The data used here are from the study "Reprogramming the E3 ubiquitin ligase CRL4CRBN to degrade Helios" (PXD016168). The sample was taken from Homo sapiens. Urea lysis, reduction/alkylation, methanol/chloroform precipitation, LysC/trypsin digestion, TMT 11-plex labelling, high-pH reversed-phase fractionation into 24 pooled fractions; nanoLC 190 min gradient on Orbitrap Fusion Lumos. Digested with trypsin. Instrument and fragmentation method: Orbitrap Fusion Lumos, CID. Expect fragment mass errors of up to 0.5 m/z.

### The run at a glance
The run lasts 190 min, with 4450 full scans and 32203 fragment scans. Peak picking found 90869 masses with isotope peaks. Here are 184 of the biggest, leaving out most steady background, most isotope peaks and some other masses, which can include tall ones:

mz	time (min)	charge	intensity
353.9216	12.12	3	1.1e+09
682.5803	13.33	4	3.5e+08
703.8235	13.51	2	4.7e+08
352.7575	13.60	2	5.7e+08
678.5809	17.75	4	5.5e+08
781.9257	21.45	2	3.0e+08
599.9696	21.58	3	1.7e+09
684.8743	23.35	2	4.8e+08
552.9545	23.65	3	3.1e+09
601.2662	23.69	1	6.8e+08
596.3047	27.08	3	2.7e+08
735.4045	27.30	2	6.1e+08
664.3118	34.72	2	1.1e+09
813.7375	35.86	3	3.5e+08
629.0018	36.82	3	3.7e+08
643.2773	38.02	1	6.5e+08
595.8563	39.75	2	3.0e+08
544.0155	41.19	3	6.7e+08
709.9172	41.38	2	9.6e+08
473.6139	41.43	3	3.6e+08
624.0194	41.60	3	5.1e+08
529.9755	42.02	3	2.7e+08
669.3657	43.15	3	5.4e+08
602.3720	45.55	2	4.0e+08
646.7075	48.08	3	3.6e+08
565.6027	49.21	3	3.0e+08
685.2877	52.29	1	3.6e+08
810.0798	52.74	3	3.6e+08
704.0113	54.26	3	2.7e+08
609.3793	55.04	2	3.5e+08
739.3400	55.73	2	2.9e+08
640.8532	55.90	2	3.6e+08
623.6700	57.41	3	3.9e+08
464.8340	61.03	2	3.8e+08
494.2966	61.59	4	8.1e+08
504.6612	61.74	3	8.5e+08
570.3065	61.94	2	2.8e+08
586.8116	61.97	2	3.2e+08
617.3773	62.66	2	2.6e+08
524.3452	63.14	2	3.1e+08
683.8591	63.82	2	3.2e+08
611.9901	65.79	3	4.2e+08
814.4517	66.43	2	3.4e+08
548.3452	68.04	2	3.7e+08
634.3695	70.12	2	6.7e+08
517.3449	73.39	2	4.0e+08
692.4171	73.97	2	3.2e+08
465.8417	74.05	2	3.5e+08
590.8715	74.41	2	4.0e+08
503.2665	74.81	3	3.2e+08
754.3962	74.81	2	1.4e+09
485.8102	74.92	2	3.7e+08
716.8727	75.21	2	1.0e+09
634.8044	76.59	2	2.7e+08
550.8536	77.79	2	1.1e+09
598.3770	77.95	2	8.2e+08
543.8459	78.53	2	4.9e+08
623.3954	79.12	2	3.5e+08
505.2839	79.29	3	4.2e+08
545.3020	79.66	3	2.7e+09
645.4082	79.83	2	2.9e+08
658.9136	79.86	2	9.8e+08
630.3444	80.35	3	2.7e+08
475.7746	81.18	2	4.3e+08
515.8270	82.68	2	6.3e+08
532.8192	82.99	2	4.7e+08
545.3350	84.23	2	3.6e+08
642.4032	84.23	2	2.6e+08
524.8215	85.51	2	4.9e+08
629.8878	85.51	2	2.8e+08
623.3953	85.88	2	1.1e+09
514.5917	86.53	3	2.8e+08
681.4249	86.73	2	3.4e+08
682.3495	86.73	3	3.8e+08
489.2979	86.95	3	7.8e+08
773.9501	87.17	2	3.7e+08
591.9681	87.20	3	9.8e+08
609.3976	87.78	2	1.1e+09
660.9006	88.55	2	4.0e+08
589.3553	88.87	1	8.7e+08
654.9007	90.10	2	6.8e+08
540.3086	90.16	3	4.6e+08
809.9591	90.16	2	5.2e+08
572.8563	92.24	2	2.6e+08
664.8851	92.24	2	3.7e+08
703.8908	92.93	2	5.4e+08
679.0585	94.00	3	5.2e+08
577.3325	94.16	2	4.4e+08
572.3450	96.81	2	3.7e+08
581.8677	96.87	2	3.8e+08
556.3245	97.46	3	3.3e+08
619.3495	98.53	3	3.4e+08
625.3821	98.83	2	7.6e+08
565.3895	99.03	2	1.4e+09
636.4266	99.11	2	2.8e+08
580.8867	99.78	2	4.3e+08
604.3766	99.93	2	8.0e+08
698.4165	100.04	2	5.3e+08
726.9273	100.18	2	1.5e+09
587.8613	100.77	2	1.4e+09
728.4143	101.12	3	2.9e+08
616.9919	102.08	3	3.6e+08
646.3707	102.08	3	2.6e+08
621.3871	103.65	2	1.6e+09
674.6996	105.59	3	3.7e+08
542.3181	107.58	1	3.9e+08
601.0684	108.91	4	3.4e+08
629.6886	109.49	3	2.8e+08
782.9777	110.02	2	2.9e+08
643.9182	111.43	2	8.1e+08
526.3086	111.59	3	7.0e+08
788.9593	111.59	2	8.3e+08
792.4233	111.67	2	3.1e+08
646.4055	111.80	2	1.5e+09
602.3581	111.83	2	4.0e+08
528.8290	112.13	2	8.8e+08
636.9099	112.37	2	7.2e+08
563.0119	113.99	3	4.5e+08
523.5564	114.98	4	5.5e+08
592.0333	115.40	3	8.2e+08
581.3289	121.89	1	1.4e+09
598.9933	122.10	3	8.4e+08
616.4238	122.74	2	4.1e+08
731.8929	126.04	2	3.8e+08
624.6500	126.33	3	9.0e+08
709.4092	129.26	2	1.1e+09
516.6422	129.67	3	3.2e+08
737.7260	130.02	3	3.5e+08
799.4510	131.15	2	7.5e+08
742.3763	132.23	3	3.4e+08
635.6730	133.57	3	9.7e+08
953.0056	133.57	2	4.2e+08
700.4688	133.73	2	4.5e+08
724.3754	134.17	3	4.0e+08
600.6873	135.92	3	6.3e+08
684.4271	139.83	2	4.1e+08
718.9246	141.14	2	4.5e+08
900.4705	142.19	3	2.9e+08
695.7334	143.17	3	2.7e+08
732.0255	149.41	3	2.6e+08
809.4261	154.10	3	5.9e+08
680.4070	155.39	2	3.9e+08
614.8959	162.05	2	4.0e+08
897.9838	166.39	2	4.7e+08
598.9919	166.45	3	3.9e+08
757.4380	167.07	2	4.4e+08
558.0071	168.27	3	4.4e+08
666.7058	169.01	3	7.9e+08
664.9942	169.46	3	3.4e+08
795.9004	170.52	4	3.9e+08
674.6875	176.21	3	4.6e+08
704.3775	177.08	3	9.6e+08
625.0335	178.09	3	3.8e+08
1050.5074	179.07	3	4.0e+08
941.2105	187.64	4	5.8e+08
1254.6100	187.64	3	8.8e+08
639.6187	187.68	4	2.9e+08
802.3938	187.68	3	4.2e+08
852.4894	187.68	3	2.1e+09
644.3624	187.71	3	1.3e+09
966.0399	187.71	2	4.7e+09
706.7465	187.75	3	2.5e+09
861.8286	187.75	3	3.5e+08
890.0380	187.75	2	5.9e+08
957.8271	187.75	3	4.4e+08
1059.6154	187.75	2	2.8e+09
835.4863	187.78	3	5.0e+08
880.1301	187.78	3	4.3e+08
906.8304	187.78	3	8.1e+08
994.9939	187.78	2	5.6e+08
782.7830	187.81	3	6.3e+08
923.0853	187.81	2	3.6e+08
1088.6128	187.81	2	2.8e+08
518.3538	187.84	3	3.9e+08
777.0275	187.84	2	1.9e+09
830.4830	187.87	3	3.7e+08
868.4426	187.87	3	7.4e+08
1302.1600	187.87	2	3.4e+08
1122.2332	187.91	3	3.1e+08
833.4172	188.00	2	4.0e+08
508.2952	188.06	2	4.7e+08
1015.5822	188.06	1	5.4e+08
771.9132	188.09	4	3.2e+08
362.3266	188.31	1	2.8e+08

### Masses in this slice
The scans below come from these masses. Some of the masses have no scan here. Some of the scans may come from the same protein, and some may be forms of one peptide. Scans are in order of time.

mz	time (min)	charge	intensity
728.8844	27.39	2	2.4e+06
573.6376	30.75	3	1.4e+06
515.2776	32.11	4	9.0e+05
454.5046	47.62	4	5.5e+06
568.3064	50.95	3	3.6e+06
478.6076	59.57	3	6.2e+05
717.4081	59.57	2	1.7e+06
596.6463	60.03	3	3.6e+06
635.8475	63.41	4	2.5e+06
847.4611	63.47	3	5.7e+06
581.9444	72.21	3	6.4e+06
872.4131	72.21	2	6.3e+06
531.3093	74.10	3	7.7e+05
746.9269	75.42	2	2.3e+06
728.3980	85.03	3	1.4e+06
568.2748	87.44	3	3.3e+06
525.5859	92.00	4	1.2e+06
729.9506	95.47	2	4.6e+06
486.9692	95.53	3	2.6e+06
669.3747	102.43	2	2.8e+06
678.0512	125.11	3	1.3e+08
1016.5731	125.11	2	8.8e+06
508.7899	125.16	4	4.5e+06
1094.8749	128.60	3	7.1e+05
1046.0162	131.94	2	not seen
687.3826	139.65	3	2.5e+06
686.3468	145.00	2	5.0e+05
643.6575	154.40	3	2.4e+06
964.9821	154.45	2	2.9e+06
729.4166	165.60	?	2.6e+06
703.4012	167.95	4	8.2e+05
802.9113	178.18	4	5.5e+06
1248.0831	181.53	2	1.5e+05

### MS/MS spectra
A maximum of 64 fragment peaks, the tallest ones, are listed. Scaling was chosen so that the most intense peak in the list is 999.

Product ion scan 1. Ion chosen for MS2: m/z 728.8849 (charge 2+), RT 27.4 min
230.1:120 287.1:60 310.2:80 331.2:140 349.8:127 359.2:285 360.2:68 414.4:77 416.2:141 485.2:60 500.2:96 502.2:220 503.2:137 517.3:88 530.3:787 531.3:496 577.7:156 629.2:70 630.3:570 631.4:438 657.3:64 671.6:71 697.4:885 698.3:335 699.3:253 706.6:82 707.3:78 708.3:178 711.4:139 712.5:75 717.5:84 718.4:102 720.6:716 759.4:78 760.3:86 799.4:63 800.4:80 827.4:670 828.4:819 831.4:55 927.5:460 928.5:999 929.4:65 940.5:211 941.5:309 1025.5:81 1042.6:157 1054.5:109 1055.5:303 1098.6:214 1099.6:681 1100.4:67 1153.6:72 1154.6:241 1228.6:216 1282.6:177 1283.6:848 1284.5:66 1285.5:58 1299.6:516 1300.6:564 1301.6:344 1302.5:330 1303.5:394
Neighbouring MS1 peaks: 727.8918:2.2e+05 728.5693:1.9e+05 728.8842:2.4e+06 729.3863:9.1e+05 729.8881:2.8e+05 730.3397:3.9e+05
Peak identities:
287.1	y(2)-NH3
331.2	a(1)
359.2	b(1)
360.2	b(1) M+1
416.2	b(2)
500.2	y(4)-NH3
502.2	a(3)
517.3	y(4)
530.3	b(3)
630.3	y(5)
759.4	y(6)
799.4	a(6)
827.4	b(6)
927.5	y(8)
940.5	b(7)
1054.5	b(8)
1098.6	y(10)
1153.6	b(9)
1282.6	b(10)
Candidate peptides:
  [TMT6plex]-EGNPAEINVER [0.99]
From: Serrate RNA effector molecule homolog (SRRT, Q9BXP5)

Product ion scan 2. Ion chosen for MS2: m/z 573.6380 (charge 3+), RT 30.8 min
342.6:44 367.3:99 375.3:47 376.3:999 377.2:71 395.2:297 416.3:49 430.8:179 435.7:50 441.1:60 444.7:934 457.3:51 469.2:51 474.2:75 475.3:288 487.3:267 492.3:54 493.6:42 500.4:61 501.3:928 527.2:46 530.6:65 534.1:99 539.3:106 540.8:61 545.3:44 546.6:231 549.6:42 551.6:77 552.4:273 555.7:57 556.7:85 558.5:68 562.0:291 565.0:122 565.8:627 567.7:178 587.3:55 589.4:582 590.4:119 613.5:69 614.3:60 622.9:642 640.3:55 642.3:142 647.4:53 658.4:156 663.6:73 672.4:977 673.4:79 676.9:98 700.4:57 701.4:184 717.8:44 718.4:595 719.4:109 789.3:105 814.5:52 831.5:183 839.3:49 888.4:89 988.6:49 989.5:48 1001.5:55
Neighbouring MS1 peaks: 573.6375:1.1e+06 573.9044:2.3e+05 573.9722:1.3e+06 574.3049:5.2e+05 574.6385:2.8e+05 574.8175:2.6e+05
Peak identities:
367.3	b(1)
376.3	y(1)
377.2	y(1) M+1
395.2	b(4)++
416.3	y(5)++
444.7	b(5)++
475.3	y(2)
501.3	b(6)++
527.2	b(2)
539.3	y(7)++
565.8	b(7)++
567.7	precursor-H2O+++
589.4	y(3)
590.4	y(3) M+1
622.9	b(8)++
642.3	b(3)
672.4	b(9)++
676.9	y(9)++
700.4	y(4)-H2O
701.4	y(4)-NH3
718.4	y(4)
719.4	y(4) M+1
789.3	b(4)
814.5	y(5)-NH3
831.5	y(5)
888.4	b(5)
1001.5	b(6)
Candidate peptides:
  [TMT6plex]-HC[Carbamidomethyl]N[Deamidated]M[Oxidation]VLENVK[TMT6plex] [0.99]
From: Small nuclear ribonucleoprotein Sm D2 (SNRPD2, P62316)

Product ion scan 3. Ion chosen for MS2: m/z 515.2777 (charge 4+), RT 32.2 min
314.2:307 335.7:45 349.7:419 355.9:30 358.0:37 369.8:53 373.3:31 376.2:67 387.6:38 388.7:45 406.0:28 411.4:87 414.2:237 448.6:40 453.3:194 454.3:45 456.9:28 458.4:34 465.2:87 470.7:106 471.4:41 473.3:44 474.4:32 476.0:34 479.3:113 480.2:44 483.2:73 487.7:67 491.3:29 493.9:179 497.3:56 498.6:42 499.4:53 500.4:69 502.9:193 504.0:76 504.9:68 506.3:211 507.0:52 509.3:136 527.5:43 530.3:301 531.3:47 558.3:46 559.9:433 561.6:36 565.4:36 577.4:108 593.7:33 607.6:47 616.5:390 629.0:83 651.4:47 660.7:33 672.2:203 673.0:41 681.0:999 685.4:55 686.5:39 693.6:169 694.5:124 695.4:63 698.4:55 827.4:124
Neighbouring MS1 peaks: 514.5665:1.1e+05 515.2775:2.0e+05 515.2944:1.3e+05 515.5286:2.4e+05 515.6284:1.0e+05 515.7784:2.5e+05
Peak identities:
349.7	b(5)++
376.2	y(1)
411.4	y(8)+++
414.2	b(6)++
453.3	y(5)++
470.7	b(7)++
502.9	y(6)++
530.3	b(3)
531.3	b(3) M+1
559.9	y(7)++
577.4	b(9)++
616.5	y(8)++
681.0	y(9)++
698.4	b(5)
827.4	b(6)
Candidate peptides:
  [TMT6plex]-EGNPAEINVERDEK[TMT6plex] [0.99]
From: Serrate RNA effector molecule homolog (SRRT, Q9BXP5)

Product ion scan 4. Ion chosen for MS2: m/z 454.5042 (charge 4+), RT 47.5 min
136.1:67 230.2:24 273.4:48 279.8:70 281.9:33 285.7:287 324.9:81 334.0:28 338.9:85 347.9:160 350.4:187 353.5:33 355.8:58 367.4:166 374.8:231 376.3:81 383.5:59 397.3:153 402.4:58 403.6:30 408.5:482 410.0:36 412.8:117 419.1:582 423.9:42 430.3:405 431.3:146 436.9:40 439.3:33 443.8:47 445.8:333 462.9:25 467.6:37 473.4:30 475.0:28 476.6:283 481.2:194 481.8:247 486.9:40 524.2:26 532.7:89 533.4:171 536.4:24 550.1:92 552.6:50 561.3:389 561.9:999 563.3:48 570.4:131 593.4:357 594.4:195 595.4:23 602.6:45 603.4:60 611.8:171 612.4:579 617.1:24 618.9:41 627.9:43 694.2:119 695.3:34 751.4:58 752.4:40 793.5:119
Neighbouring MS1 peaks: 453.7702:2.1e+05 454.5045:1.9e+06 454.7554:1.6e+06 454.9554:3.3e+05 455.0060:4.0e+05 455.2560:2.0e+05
Peak identities:
136.1	Imm-Y
347.9	b(4)++
350.4	y(3)++
367.4	b(5)-H2O++
374.8	y(7)+++
376.3	y(1) or b(5)++
408.5	y(8)+++
430.3	b(2)
431.3	b(2) M+1
476.6	y(5)++
532.7	y(6)++
561.3	y(7)++
593.4	b(3)
611.8	y(8)++
694.2	b(4)
695.3	b(4) M+1
751.4	b(5)
Candidate peptides:
  [TMT6plex]-TVYTGIDHHWK[TMT6plex] [0.99]
From: DDB1- and CUL4-associated factor 13 (DCAF13, Q9NV06)

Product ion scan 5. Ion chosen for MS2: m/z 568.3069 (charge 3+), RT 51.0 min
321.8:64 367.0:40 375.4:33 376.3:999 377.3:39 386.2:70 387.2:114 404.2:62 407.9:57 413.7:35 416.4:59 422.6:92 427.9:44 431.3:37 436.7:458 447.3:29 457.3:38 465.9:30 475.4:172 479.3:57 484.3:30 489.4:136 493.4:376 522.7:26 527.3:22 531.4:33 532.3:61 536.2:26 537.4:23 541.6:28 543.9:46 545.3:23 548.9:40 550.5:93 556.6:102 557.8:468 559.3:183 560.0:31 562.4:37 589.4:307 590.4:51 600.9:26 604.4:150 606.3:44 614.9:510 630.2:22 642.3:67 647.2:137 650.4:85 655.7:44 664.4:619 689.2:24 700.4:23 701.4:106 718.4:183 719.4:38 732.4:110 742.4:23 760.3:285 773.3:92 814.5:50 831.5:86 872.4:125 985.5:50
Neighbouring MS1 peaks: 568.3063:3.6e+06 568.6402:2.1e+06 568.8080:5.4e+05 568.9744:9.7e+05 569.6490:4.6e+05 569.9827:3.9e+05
Compared with scan 2, this peptide measures about 15.99 Da lighter. Recurring here: scan 2's b(2), b(3), y(1), y(2), y(3), y(4), y(5) and y(5)++. Shifted by that mass, divided by the ion's charge: scan 2's b(4) to 773.3, b(4)++ to 387.2, b(5) to 872.4, b(5)++ to 436.7, b(6) to 985.5.
Peak identities:
376.3	y(1)
377.3	y(1) M+1
387.2	b(4)++
416.4	y(5)++
436.7	b(5)++
465.9	y(6)++
475.4	y(2)
493.4	b(6)++
527.3	b(2)
531.4	y(7)++
557.8	b(7)++
589.4	y(3)
590.4	y(3) M+1
614.9	b(8)++
642.3	b(3)
664.4	b(9)++
700.4	y(4)-H2O
701.4	y(4)-NH3
718.4	y(4)
719.4	y(4) M+1
773.3	b(4)
831.5	y(5)
872.4	b(5)
985.5	b(6)
Candidate peptides:
  [TMT6plex]-HC[Carbamidomethyl]N[Deamidated]MVLENVK[TMT6plex] [0.99]
From: Small nuclear ribonucleoprotein Sm D2 (SNRPD2, P62316)

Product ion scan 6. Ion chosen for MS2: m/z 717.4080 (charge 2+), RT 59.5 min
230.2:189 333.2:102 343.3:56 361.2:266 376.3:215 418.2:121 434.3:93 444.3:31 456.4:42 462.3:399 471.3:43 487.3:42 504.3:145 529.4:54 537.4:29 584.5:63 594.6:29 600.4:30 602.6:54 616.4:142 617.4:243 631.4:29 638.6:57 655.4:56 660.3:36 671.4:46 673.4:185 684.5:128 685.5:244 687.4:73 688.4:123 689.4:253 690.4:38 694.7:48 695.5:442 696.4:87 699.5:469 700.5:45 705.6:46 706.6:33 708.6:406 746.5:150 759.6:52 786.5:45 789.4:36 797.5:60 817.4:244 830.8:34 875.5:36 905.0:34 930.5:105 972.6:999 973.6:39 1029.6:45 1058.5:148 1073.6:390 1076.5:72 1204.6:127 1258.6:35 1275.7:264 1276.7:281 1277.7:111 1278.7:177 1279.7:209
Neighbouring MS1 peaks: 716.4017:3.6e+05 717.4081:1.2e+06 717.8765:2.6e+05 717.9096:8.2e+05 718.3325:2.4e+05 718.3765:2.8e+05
Peak identities:
333.2	a(1)
361.2	b(1)
376.3	y(1)
434.3	a(2)
444.3	b(2)-H2O
462.3	b(2)
487.3	y(2)-NH3
504.3	y(2)
537.4	y(7)++
600.4	y(3)-NH3
617.4	y(3)
660.3	a(4)
688.4	b(4)
708.6	precursor-H2O++
746.5	y(4)
789.4	a(5)
817.4	b(5)
875.5	y(5)
930.5	b(6)
972.6	y(6)
973.6	y(6) M+1
1058.5	b(7)
1073.6	y(7)
Candidate peptides:
  [TMT6plex]-MTPEELQK[TMT6plex] [0.99]
From: Small nuclear ribonucleoprotein Sm D2 (SNRPD2, P62316)

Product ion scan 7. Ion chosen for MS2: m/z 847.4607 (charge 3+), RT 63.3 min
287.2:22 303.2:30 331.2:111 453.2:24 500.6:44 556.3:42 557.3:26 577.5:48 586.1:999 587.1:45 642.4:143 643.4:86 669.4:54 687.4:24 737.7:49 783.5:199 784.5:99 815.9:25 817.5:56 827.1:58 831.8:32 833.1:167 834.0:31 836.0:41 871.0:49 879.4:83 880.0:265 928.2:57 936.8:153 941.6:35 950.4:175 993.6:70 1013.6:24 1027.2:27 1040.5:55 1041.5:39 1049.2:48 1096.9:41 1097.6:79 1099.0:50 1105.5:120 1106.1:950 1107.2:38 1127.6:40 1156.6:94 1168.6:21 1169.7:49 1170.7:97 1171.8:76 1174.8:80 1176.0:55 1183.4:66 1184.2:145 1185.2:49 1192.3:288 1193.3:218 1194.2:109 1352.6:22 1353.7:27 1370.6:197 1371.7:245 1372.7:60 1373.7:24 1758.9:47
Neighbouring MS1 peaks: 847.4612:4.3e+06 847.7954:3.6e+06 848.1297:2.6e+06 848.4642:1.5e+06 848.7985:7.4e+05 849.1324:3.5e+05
Peak identities:
303.2	a(1)
331.2	b(1)
556.3	b(3)
586.1	y(9)++
642.4	y(6)
669.4	b(4)
783.5	b(5)
784.5	b(5) M+1
879.4	y(14)++
936.8	y(15)++
950.4	b(13)++
1040.5	b(7)
1041.5	b(7) M+1
1049.2	b(15)++
1105.5	y(18)++
1127.6	b(17)++
1168.6	b(8)
1170.7	y(9)
1171.8	y(9) M+1
1174.8	b(18)-H2O++
1352.6	b(10)-H2O
1353.7	b(10)-NH3
1370.6	b(10)
Candidate peptides:
  [TMT6plex]-TPQLNPC[Carbamidomethyl]QSDGNK[TMT6plex]PTVGIR [0.99]
From: Mediator of RNA polymerase II transcription subunit 12 (MED12, Q93074)

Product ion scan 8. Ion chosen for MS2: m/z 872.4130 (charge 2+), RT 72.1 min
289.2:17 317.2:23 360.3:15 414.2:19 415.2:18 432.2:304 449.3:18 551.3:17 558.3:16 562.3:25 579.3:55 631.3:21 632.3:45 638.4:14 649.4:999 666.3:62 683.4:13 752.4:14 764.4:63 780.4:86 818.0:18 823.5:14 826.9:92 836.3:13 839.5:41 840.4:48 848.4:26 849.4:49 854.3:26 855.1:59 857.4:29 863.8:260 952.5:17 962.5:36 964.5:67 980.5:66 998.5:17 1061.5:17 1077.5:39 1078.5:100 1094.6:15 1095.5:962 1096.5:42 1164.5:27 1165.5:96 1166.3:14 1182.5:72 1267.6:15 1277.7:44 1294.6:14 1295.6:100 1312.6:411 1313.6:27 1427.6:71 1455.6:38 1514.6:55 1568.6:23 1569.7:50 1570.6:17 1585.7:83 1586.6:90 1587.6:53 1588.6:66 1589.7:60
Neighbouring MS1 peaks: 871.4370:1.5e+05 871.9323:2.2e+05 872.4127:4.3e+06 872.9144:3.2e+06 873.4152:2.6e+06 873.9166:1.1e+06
Peak identities:
317.2	b(1)
414.2	b(2)-H2O
432.2	b(2)
449.3	y(3)
551.3	a(3)
562.3	y(4)
579.3	b(3)
631.3	y(5)-H2O
632.3	y(5)-NH3
649.4	y(5)
666.3	b(4)
764.4	y(6)
780.4	b(5)
839.5	a(6)
849.4	b(6)-H2O
863.8	precursor-H2O++
962.5	b(7)-H2O
964.5	y(8)
980.5	b(7)
1077.5	b(8)-H2O
1078.5	y(9)
1095.5	b(8)
1096.5	b(8) M+1
1164.5	b(9)-H2O
1165.5	y(10)
1166.3	y(10) M+1
1182.5	b(9)
1277.7	b(10)-H2O
1294.6	y(11)-H2O
1295.6	b(10)
1312.6	y(11)
1313.6	y(11) M+1
1455.6	b(11)
1569.7	b(12)
1570.6	b(12) M+1
Candidate peptides:
  [TMT6plex]-SDFSNSLDSLC[Carbamidomethyl]NR [0.99]
From: Mediator of RNA polymerase II transcription subunit 12 (MED12, Q93074)

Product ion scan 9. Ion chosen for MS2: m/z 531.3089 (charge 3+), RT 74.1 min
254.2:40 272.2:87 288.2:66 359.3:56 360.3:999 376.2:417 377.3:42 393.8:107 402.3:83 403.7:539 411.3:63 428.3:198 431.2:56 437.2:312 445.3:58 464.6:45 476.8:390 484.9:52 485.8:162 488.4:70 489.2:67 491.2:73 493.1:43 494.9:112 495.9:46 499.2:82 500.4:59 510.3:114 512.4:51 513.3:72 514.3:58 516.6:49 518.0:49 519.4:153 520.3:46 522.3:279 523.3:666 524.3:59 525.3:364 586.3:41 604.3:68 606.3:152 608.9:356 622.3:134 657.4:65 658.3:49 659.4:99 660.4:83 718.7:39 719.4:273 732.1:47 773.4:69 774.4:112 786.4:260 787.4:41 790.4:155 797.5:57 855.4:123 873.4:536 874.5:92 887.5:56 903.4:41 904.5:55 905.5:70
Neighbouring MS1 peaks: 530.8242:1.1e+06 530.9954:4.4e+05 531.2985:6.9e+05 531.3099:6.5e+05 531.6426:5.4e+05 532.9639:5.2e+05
Peak identities:
360.3	y(4)++
376.2	y(1)
377.3	y(1) M+1
393.8	b(5)++
403.7	y(5)++
428.3	b(6)-H2O++
437.2	b(6)++
476.8	b(7)-H2O++
485.8	b(7)++
494.9	y(7)-H2O++
523.3	y(2)
524.3	y(2) M+1
525.3	precursor-H2O+++
586.3	b(3)
608.9	b(9)++
622.3	y(3)
657.4	b(4)
719.4	y(4)
786.4	b(5)
787.4	b(5) M+1
855.4	b(6)-H2O
873.4	b(6)
874.5	b(6) M+1
Candidate peptides:
  [TMT6plex]-VQEAESPVFK[TMT6plex] [0.99]
From: Sodium-dependent phosphate transporter 2 (SLC20A2, Q08357)

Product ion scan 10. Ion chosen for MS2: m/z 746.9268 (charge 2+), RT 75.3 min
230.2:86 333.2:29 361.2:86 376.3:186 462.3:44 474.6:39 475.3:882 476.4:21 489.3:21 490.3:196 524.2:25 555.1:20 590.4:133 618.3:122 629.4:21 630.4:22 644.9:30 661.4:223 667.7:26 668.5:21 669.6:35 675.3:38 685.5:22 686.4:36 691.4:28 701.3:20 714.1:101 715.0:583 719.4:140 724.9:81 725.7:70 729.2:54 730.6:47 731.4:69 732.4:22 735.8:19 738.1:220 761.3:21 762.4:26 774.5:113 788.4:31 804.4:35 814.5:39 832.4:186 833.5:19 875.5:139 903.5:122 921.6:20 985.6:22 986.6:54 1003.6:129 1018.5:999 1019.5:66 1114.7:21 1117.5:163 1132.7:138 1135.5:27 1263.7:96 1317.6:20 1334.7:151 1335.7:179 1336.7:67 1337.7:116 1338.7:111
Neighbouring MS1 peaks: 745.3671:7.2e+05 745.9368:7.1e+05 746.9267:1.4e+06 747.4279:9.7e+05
Peak identities:
333.2	a(1)
361.2	b(1)
376.3	y(1)
462.3	a(2)
475.3	y(2)
476.4	y(2) M+1
490.3	b(2)
590.4	y(3)
618.3	b(3)
661.4	y(4)
691.4	a(4)
701.3	b(4)-H2O
719.4	b(4)
738.1	precursor-H2O++
774.5	y(5)
804.4	a(5)
814.5	b(5)-H2O
832.4	b(5)
833.5	b(5) M+1
875.5	y(6)
903.5	b(6)
985.6	y(7)-H2O
986.6	y(7)-NH3
1003.6	y(7)
1018.5	b(7)
1019.5	b(7) M+1
1114.7	y(8)-H2O
1117.5	b(8)
1132.7	y(8)
Candidate peptides:
  [TMT6plex]-MEQTIADVK[TMT6plex] [0.99]
From: Protein CBFA2T2 (CBFA2T2, O43439)

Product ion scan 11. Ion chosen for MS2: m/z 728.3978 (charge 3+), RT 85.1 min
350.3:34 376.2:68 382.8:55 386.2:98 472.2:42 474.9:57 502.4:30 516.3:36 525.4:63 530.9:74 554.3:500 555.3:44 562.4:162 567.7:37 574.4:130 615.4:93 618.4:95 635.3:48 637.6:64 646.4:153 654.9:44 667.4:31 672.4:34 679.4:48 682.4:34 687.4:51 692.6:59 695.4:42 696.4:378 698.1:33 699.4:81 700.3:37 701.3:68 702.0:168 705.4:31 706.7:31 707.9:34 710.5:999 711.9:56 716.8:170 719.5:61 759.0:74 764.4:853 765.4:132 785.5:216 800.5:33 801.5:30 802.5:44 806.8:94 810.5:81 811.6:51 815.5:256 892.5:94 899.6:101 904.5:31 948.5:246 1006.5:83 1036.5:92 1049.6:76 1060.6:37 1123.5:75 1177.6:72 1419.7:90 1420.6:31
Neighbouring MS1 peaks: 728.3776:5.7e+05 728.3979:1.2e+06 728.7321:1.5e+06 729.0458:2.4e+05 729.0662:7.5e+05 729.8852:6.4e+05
Peak identities:
382.8	y(8)++
386.2	y(4)
502.4	b(3)
554.3	y(6)
555.3	y(6) M+1
567.7	y(11)++
615.4	b(4)
618.4	y(12)++
646.4	b(10)++
667.4	y(7)
672.4	b(5)
701.3	b(11)-H2O++
710.5	b(11)++
759.0	b(12)++
764.4	y(8)
765.4	y(8) M+1
785.5	b(6)
815.5	b(13)++
892.5	y(9)
899.6	b(15)++
904.5	y(18)-H2O++
948.5	b(7)
1006.5	y(10)
1049.6	b(8)
1177.6	b(9)
1419.7	b(11)
1420.6	b(11) M+1
Candidate peptides:
  [TMT6plex]-QGSIGLYTQNQPLPAGGPR [0.99]
From: Mediator of RNA polymerase II transcription subunit 12 (MED12, Q93074)

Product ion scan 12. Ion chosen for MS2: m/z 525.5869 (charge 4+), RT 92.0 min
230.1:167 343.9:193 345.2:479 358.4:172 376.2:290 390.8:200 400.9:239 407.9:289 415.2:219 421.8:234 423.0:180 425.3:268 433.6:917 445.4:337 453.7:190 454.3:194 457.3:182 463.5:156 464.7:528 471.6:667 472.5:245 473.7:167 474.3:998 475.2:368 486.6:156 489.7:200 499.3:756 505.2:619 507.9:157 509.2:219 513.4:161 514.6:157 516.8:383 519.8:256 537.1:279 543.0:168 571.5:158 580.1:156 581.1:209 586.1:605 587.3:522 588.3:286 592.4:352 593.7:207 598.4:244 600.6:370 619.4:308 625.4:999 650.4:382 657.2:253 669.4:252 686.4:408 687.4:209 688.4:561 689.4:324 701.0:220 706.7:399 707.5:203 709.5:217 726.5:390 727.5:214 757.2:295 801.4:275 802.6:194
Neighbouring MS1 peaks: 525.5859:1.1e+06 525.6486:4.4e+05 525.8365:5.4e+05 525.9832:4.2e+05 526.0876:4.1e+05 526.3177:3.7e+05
Peak identities:
345.2	y(3)
471.6	b(8)+++
474.3	y(4)
475.2	y(4) M+1
505.2	b(9)+++
592.4	y(11)+++
625.4	y(12)+++
650.4	b(7)++
688.4	y(6)
689.4	y(6) M+1
706.7	b(8)++
757.2	b(9)++
801.4	y(7)
Candidate peptides:
  ILVK[TMT6plex]K[TMT6plex]EELTLEGIR [0.99]
From: Eukaryotic initiation factor 4A-I (EIF4A1, P60842)

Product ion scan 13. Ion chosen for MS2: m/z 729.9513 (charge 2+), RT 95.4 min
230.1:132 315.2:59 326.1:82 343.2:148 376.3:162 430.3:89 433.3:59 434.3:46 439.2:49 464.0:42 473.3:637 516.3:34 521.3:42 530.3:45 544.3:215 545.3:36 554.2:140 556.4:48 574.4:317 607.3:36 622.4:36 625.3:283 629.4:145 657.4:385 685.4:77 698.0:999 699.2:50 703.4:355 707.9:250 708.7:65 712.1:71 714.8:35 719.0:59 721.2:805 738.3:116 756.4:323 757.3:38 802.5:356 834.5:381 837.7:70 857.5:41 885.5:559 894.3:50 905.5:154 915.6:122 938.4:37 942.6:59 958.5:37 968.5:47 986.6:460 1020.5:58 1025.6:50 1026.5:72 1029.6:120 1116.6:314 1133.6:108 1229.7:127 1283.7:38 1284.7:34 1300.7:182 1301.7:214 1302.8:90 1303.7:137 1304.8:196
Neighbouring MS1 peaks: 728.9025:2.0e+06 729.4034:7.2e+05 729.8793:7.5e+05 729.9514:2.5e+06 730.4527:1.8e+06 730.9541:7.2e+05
Peak identities:
315.2	a(1)
343.2	b(1)
376.3	y(1)
430.3	b(2)
473.3	y(2)
516.3	a(3)
544.3	b(3)
545.3	b(3) M+1
556.4	y(3)-H2O
574.4	y(3)
657.4	b(4)
685.4	y(4)-H2O
703.4	y(4)
721.2	precursor-H2O++
756.4	b(5)
757.3	b(5) M+1
802.5	y(5)
857.5	a(6)
885.5	b(6)
915.6	y(6)
958.5	a(7)
968.5	b(7)-H2O
986.6	b(7)
1029.6	y(7)
1116.6	y(8)
Candidate peptides:
  [TMT6plex]-LSNLVETPK[TMT6plex] [0.99]
From: Histone lysine demethylase PHF8 (PHF8, Q9UPP1)

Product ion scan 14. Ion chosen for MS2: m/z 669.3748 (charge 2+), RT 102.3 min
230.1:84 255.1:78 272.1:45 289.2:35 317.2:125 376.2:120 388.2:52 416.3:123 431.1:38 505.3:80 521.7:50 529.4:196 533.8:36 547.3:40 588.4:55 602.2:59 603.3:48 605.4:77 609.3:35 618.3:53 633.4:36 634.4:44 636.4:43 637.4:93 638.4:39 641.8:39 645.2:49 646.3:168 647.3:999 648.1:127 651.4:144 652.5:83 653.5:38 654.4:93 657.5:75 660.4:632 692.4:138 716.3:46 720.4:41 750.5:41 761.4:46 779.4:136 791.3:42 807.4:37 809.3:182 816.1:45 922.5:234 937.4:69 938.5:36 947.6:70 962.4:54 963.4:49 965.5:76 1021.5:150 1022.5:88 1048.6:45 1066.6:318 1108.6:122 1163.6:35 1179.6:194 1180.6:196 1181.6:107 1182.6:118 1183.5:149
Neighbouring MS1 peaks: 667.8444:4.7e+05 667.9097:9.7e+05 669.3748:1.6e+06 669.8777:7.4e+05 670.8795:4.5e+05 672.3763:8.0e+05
Peak identities:
255.1	y(2)-NH3
272.1	y(2)
289.2	a(1)
317.2	b(1)
388.2	a(2)
416.3	b(2)
529.4	b(3)
646.3	y(5)
660.4	precursor-H2O++
692.4	b(4)
761.4	b(5)-H2O
779.4	b(5)
791.3	y(6)-H2O
809.3	y(6)
922.5	y(7)
947.6	b(6)-H2O
965.5	b(6)
1021.5	y(8)
1022.5	y(8) M+1
1048.6	b(7)-H2O
1066.6	b(7)
1163.6	b(8)
Candidate peptides:
  [TMT6plex]-SVLYSWTPR [0.99]
From: T-lymphocyte surface antigen Ly-9 (LY9, Q9HBG7)

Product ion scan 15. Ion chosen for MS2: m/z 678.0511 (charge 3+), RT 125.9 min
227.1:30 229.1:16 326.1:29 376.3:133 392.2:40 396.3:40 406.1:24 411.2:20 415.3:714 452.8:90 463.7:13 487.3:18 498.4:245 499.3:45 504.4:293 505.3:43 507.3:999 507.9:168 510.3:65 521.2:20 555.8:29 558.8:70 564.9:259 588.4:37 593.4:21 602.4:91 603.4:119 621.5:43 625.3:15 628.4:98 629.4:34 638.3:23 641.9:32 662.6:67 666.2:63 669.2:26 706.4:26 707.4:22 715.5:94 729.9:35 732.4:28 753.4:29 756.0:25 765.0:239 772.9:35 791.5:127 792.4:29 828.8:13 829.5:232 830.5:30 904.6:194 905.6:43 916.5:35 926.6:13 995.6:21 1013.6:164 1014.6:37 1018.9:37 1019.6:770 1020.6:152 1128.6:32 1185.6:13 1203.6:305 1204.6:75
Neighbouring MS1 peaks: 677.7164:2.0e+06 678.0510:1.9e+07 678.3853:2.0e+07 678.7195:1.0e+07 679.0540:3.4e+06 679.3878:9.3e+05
Peak identities:
376.3	y(1)
415.3	y(5)++
452.8	b(6)++
498.4	y(7)-H2O++
504.4	y(2)
505.3	y(2) M+1
507.3	y(7)++
510.3	b(7)++
555.8	y(8)-H2O++
558.8	b(8)++
564.9	y(8)++
593.4	b(9)-H2O++
602.4	b(9)++
603.4	y(3)
621.5	y(9)++
628.4	b(4)
629.4	b(4) M+1
641.9	b(10)-H2O++
706.4	b(11)-H2O++
715.5	b(11)++
732.4	y(4)
756.0	b(12)-H2O++
765.0	b(12)++
791.5	b(5)
792.4	b(5) M+1
829.5	y(5)
830.5	y(5) M+1
904.6	b(6)
905.6	b(6) M+1
916.5	y(6)
995.6	y(7)-H2O
1013.6	y(7)
1014.6	y(7) M+1
1019.6	b(7)
1020.6	b(7) M+1
1128.6	y(8)
1203.6	b(9)
1204.6	b(9) M+1
Candidate peptides:
  [TMT6plex]-VAVEYLDPSPEVQK[TMT6plex] [0.99]
From: Mitotic checkpoint protein BUB3 (BUB3, O43684)

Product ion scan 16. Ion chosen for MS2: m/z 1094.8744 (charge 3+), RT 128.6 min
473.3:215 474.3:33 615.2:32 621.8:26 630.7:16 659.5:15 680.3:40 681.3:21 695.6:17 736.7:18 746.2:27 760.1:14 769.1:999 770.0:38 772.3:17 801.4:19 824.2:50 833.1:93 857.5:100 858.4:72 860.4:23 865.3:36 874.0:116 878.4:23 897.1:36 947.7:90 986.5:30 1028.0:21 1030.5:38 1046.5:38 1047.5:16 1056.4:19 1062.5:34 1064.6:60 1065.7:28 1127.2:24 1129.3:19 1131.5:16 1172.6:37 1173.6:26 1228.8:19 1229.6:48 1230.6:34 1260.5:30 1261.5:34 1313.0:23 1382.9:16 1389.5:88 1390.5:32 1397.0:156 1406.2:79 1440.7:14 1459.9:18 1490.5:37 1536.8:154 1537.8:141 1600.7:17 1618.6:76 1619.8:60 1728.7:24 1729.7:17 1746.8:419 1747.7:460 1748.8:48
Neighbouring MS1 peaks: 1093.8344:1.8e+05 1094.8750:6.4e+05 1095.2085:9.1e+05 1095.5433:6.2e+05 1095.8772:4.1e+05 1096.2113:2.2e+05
Peak identities:
473.3	y(2)
474.3	y(2) M+1
769.1	y(12)++
772.3	b(5)
833.1	y(13)++
857.5	y(5)
874.0	b(13)++
897.1	y(14)++
947.7	y(15)++
986.5	y(6)
1030.5	b(7)
1127.2	y(18)++
1131.5	b(8)
1172.6	y(8)
1173.6	y(8) M+1
1229.6	y(9)
1230.6	y(9) M+1
1260.5	b(9)
1389.5	b(10)
1390.5	b(10) M+1
1490.5	b(11)
1536.8	y(12)
1537.8	y(12) M+1
1618.6	b(12)
1619.8	b(12) M+1
1728.7	b(13)-H2O
1729.7	b(13)-H2O M+1
1746.8	b(13)
1747.7	b(13) M+1
Candidate peptides:
  [TMT6plex]-QDLGEEETEETQQPPLGGEEPTWPK[TMT6plex] [0.99]
From: Mitochondrial inner membrane m-AAA protease component paraplegin (SPG7, Q9UQ90)

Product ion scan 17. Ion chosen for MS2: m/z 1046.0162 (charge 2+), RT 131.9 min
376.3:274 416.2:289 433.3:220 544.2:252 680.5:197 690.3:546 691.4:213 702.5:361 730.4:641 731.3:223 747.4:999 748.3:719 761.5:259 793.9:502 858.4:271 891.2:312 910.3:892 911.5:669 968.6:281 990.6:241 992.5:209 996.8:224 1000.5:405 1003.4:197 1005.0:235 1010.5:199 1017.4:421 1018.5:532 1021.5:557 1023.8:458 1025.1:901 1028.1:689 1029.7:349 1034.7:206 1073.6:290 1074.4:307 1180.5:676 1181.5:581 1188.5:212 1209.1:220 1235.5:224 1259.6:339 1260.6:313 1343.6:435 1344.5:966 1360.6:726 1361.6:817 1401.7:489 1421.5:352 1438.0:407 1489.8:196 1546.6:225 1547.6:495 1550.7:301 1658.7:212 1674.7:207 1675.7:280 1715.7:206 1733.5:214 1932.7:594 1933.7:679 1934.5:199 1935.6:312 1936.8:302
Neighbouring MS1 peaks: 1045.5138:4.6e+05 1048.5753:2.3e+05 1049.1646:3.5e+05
Peak identities:
376.3	y(1)
416.2	b(1)
433.3	y(2)
544.2	b(2)
690.3	y(4)
691.4	y(4) M+1
730.4	b(4)
731.3	b(4) M+1
747.4	y(5)
910.3	y(6)
911.5	y(6) M+1
1017.4	b(6)
1073.6	y(7)
1180.5	b(7)
1181.5	b(7) M+1
1259.6	y(8)
1260.6	y(8) M+1
1343.6	b(8)
1360.6	y(9)
1489.8	y(10)
1546.6	y(11)
1674.7	y(12)
Candidate peptides:
  [TMT6plex]-WQGETWYYGPC[Carbamidomethyl]GK[TMT6plex] via the M+1 peak [0.98]
From: Bromodomain adjacent to zinc finger domain protein 2A (BAZ2A, Q9UIF9)

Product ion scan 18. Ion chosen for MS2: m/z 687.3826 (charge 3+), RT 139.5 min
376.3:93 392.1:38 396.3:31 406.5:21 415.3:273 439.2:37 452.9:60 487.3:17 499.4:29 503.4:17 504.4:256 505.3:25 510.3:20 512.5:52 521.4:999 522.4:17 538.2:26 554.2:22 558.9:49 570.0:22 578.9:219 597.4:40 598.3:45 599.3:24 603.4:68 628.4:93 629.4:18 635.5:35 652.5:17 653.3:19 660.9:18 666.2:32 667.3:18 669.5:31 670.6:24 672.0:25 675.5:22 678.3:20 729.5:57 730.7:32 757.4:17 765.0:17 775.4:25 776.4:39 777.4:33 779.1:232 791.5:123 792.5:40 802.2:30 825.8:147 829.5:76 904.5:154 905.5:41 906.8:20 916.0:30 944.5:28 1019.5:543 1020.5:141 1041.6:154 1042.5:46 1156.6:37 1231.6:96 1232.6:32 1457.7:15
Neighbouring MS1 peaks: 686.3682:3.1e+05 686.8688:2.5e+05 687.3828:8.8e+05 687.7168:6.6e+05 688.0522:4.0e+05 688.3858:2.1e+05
Against scan 15, this peptide measures about 27.99 Da heavier. The peaks in common include scan 15's b(7), b(7)++, b(8)++, y(1), y(2), y(3), y(5) and y(5)++. Moved by the same mass, divided by the ion's charge: scan 15's b(9) to 1231.6, b(11)++ to 729.5, b(12)++ to 779.1, y(6) to 944.5, y(7) to 1041.6.
Peak identities:
376.3	y(1)
415.3	y(5)++
499.4	b(3)
504.4	y(2)
505.3	y(2) M+1
510.3	b(7)++
521.4	y(7)++
558.9	b(8)++
578.9	y(8)++
603.4	y(3)
628.4	b(4)
629.4	b(4) M+1
635.5	y(9)++
729.5	b(11)++
779.1	b(12)++
791.5	b(5)
792.5	b(5) M+1
829.5	y(5)
904.5	b(6)
905.5	b(6) M+1
944.5	y(6)
1019.5	b(7)
1020.5	b(7) M+1
1041.6	y(7)
1042.5	y(7) M+1
1156.6	y(8)
1231.6	b(9)
1232.6	b(9) M+1
1457.7	b(11)
Candidate peptides:
  [TMT6plex]-VAVEYLDPS[Formyl]PEVQK[TMT6plex] [0.90]
From: Mitotic checkpoint protein BUB3 (BUB3, O43684)

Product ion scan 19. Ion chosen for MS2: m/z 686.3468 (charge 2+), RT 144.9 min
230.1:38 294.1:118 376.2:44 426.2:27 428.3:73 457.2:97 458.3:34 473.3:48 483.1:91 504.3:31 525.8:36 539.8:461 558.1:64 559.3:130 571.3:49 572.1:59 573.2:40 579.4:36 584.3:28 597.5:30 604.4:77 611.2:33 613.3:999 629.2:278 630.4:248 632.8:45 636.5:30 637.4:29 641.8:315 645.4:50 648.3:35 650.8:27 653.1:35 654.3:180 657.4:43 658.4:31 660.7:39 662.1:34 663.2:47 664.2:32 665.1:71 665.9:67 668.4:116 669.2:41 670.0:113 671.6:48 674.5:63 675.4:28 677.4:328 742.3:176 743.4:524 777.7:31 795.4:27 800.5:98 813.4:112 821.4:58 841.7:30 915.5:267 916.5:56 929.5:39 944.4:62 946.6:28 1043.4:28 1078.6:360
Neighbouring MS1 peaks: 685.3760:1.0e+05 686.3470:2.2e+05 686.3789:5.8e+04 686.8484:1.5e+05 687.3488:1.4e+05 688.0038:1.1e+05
Peak identities:
294.1	y(3)
428.3	b(2)
457.2	y(4)
458.3	y(4) M+1
559.3	b(3)
572.1	y(5)
611.2	y(6)-H2O
629.2	y(6)
630.4	b(4)
677.4	precursor-H2O++
742.3	y(7)
743.4	b(5)
795.4	y(8)-H2O
800.5	b(6)
813.4	y(8)
915.5	b(7)
916.5	b(7) M+1
944.4	y(9)
1043.4	y(10)
1078.6	b(8)
Candidate peptides:
  [TMT6plex]-VVMALGDYM[Oxidation]GA [0.99]
From: Eukaryotic initiation factor 4A-I (EIF4A1, P60842)

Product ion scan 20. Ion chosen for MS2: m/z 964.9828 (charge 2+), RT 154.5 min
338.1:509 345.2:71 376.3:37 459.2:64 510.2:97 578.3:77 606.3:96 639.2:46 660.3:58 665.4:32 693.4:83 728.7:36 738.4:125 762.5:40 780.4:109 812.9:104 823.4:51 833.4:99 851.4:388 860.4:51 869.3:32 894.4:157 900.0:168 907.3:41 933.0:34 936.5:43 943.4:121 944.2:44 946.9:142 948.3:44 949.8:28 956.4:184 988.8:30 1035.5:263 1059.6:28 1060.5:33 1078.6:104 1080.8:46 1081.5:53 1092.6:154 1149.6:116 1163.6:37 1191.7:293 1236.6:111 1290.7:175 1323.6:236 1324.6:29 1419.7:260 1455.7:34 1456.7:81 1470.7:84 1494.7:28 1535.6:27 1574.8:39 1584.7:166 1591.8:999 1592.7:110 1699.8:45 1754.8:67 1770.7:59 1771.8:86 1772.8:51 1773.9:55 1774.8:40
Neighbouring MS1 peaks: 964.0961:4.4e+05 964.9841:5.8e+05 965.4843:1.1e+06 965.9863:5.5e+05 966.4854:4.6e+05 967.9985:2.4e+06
Peak identities:
338.1	y(2)
345.2	b(1)
459.2	b(2)
510.2	y(4)
578.3	a(3)
606.3	b(3)
639.2	y(5)
665.4	a(4)
693.4	b(4)
738.4	y(6)
762.5	b(5)-H2O
780.4	b(5)
823.4	a(6)
833.4	b(6)-H2O
851.4	b(6)
894.4	y(8)
936.5	a(7)
1035.5	b(8)
1060.5	y(10)-H2O
1078.6	y(10)
1092.6	b(9)
1149.6	y(11)
1163.6	a(10)
1191.7	b(10)
1236.6	y(12)
1290.7	b(11)
1323.6	y(13)
1324.6	y(13) M+1
1419.7	b(12)
1470.7	y(14)
1574.8	b(14)-NH3
1584.7	y(15)
1591.8	b(14)
1592.7	b(14) M+1
1754.8	b(15)
Candidate peptides:
  [TMT6plex]-DNFSSAIAGVVEGDYR [0.99]
From: BBSome complex member BBS2 (BBS2, Q9BXC9)

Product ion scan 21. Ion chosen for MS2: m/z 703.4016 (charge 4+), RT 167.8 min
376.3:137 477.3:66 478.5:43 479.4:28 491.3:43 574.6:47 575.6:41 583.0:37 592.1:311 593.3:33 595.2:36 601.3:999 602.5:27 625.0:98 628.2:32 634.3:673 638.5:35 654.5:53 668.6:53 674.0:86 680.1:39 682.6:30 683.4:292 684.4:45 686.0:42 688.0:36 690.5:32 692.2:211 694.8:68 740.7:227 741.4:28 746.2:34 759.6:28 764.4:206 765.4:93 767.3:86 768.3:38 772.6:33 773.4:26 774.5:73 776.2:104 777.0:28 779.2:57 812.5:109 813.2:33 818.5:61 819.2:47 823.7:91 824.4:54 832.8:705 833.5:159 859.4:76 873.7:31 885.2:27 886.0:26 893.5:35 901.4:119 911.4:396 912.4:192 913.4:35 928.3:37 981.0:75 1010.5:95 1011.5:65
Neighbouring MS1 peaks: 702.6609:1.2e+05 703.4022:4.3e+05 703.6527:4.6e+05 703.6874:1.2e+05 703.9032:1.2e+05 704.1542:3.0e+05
Peak identities:
376.3	y(1)
491.3	y(2)
601.3	b(14)+++
634.3	b(15)+++
740.7	b(18)+++
764.4	y(5)
765.4	y(5) M+1
776.2	b(12)++
823.7	b(13)-H2O++
832.8	b(13)++
893.5	y(6)-H2O
901.4	b(14)++
911.4	y(6)
912.4	y(6) M+1
1010.5	y(7)
1011.5	y(7) M+1
Candidate peptides:
  [TMT6plex]-ESILQRPLSLPSLHVFGDTDK[TMT6plex] [0.99]
From: Esterase OVCA2 (OVCA2, Q8WZ82)

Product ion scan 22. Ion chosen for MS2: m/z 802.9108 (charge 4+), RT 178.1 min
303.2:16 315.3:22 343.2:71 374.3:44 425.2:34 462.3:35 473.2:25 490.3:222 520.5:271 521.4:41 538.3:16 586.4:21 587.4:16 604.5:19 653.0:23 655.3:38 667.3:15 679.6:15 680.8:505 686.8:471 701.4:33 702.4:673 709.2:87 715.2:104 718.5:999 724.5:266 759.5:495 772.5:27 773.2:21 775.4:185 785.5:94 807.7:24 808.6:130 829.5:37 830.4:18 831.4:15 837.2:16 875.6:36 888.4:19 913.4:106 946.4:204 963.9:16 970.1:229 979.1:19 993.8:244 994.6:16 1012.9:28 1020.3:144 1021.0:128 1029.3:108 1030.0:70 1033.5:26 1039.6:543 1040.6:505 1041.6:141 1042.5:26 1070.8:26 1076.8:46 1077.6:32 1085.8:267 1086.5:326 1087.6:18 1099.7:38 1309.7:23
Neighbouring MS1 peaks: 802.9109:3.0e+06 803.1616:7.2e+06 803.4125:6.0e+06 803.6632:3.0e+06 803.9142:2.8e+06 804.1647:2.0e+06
Peak identities:
374.3	y(4)
473.2	y(5)
520.5	y(10)++
586.4	y(6)
686.8	b(15)+++
701.4	y(7)
772.5	b(10)++
829.5	y(8)
830.4	y(8) M+1
1029.3	b(15)++
1039.6	y(10)
1070.8	y(19)++
1085.8	b(16)++
Candidate peptides:
  [TMT6plex]-FHAHYIAQC[Carbamidomethyl]WAPEDTIPLQDLVAAGR [0.99]
From: tRNA-splicing endonuclease subunit Sen34 (TSEN34, Q9BSV6)

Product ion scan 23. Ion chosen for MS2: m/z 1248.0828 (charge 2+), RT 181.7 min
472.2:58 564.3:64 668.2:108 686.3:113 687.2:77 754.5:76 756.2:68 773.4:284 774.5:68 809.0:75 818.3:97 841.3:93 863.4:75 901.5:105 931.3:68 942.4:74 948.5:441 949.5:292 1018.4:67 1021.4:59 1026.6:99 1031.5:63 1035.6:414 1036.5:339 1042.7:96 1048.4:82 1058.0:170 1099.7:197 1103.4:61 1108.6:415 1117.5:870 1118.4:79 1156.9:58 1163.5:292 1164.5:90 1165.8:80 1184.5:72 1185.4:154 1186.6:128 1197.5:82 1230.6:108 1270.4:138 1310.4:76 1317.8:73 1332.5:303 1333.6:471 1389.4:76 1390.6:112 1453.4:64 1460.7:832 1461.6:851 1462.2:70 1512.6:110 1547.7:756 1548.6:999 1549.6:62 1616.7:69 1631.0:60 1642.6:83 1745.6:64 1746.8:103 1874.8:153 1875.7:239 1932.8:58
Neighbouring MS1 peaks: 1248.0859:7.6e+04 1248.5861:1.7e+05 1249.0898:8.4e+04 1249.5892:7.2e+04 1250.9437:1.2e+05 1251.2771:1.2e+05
Peak identities:
841.3	b(5)
942.4	b(6)
948.5	y(9)
949.5	y(9) M+1
1035.6	y(10)
1036.5	y(10) M+1
1163.5	y(12)
1164.5	y(12) M+1
1185.4	b(8)
1310.4	y(13)
1332.5	b(9)
1389.4	b(10)
1460.7	b(11)
1461.6	b(11) M+1
1547.7	b(12)
1616.7	a(13)
1745.6	b(14)
1874.8	b(15)
Candidate peptides:
  [TMT6plex]-NGYNYTDQFGASPTEGSLTPF [0.99]
From: DNA ligase 4 (LIG4, P49917)

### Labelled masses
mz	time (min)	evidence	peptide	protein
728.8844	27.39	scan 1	[TMT6plex]-EGNPAEINVER	SRRT
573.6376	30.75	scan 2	[TMT6plex]-HC[Carbamidomethyl]N[Deamidated]M[Oxidation]VLENVK[TMT6plex]	SNRPD2
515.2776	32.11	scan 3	[TMT6plex]-EGNPAEINVERDEK[TMT6plex]	SRRT
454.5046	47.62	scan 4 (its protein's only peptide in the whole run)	[TMT6plex]-TVYTGIDHHWK[TMT6plex]	DCAF13 (rests on one peptide)
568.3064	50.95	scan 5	[TMT6plex]-HC[Carbamidomethyl]N[Deamidated]MVLENVK[TMT6plex]	SNRPD2
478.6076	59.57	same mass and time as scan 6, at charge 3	[TMT6plex]-MTPEELQK[TMT6plex]	SNRPD2
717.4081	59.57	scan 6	[TMT6plex]-MTPEELQK[TMT6plex]	SNRPD2
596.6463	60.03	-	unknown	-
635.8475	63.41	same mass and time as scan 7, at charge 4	[TMT6plex]-TPQLNPC[Carbamidomethyl]QSDGNK[TMT6plex]PTVGIR	MED12
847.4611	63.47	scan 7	[TMT6plex]-TPQLNPC[Carbamidomethyl]QSDGNK[TMT6plex]PTVGIR	MED12
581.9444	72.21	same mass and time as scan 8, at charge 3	[TMT6plex]-SDFSNSLDSLC[Carbamidomethyl]NR	MED12
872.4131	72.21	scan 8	[TMT6plex]-SDFSNSLDSLC[Carbamidomethyl]NR	MED12
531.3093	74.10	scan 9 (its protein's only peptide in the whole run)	[TMT6plex]-VQEAESPVFK[TMT6plex]	SLC20A2 (rests on one peptide)
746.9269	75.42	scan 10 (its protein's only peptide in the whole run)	[TMT6plex]-MEQTIADVK[TMT6plex]	CBFA2T2 (rests on one peptide)
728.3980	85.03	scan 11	[TMT6plex]-QGSIGLYTQNQPLPAGGPR	MED12
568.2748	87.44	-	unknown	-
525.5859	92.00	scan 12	ILVK[TMT6plex]K[TMT6plex]EELTLEGIR	EIF4A1
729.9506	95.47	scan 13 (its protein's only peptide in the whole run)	[TMT6plex]-LSNLVETPK[TMT6plex]	PHF8 (rests on one peptide)
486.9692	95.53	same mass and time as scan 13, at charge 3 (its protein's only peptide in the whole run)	[TMT6plex]-LSNLVETPK[TMT6plex]	PHF8 (rests on one peptide)
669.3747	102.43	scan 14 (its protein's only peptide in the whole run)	[TMT6plex]-SVLYSWTPR	LY9 (rests on one peptide)
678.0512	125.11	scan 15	[TMT6plex]-VAVEYLDPSPEVQK[TMT6plex]	BUB3
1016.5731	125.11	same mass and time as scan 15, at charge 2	[TMT6plex]-VAVEYLDPSPEVQK[TMT6plex]	BUB3
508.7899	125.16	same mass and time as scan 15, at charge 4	[TMT6plex]-VAVEYLDPSPEVQK[TMT6plex]	BUB3
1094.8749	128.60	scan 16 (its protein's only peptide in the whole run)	[TMT6plex]-QDLGEEETEETQQPPLGGEEPTWPK[TMT6plex]	SPG7 (rests on one peptide)
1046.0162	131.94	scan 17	[TMT6plex]-WQGETWYYGPC[Carbamidomethyl]GK[TMT6plex] via the M+1 peak	BAZ2A
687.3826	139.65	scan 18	[TMT6plex]-VAVEYLDPS[Formyl]PEVQK[TMT6plex]	BUB3
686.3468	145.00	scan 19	[TMT6plex]-VVMALGDYM[Oxidation]GA	EIF4A1
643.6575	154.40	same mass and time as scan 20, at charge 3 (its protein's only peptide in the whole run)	[TMT6plex]-DNFSSAIAGVVEGDYR	BBS2 (rests on one peptide)
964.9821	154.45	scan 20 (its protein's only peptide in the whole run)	[TMT6plex]-DNFSSAIAGVVEGDYR	BBS2 (rests on one peptide)
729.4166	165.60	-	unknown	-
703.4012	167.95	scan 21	[TMT6plex]-ESILQRPLSLPSLHVFGDTDK[TMT6plex]	OVCA2
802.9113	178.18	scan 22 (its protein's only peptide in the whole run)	[TMT6plex]-FHAHYIAQC[Carbamidomethyl]WAPEDTIPLQDLVAAGR	TSEN34 (rests on one peptide)
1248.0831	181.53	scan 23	[TMT6plex]-NGYNYTDQFGASPTEGSLTPF	LIG4

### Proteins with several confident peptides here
- Scans 1 and 3: 2 peptides of Serrate RNA effector molecule homolog (SRRT, Q9BXP5). These scans cover residues 591-604 of its 876 residues.
- Scans 2, 5 and 6: 2 peptides of Small nuclear ribonucleoprotein Sm D2 (SNRPD2, P62316). These scans cover residues 11-18 and 62-71 of its 118 residues.
- Scans 7, 8 and 11: 3 peptides of Mediator of RNA polymerase II transcription subunit 12 (MED12, Q93074). These scans cover residues 471-483, 1182-1200 and 1836-1854 of its 2177 residues.
- Scans 12 and 19: 2 peptides of Eukaryotic initiation factor 4A-I (EIF4A1, P60842). These scans cover residues 119-129 and 234-247 of its 406 residues.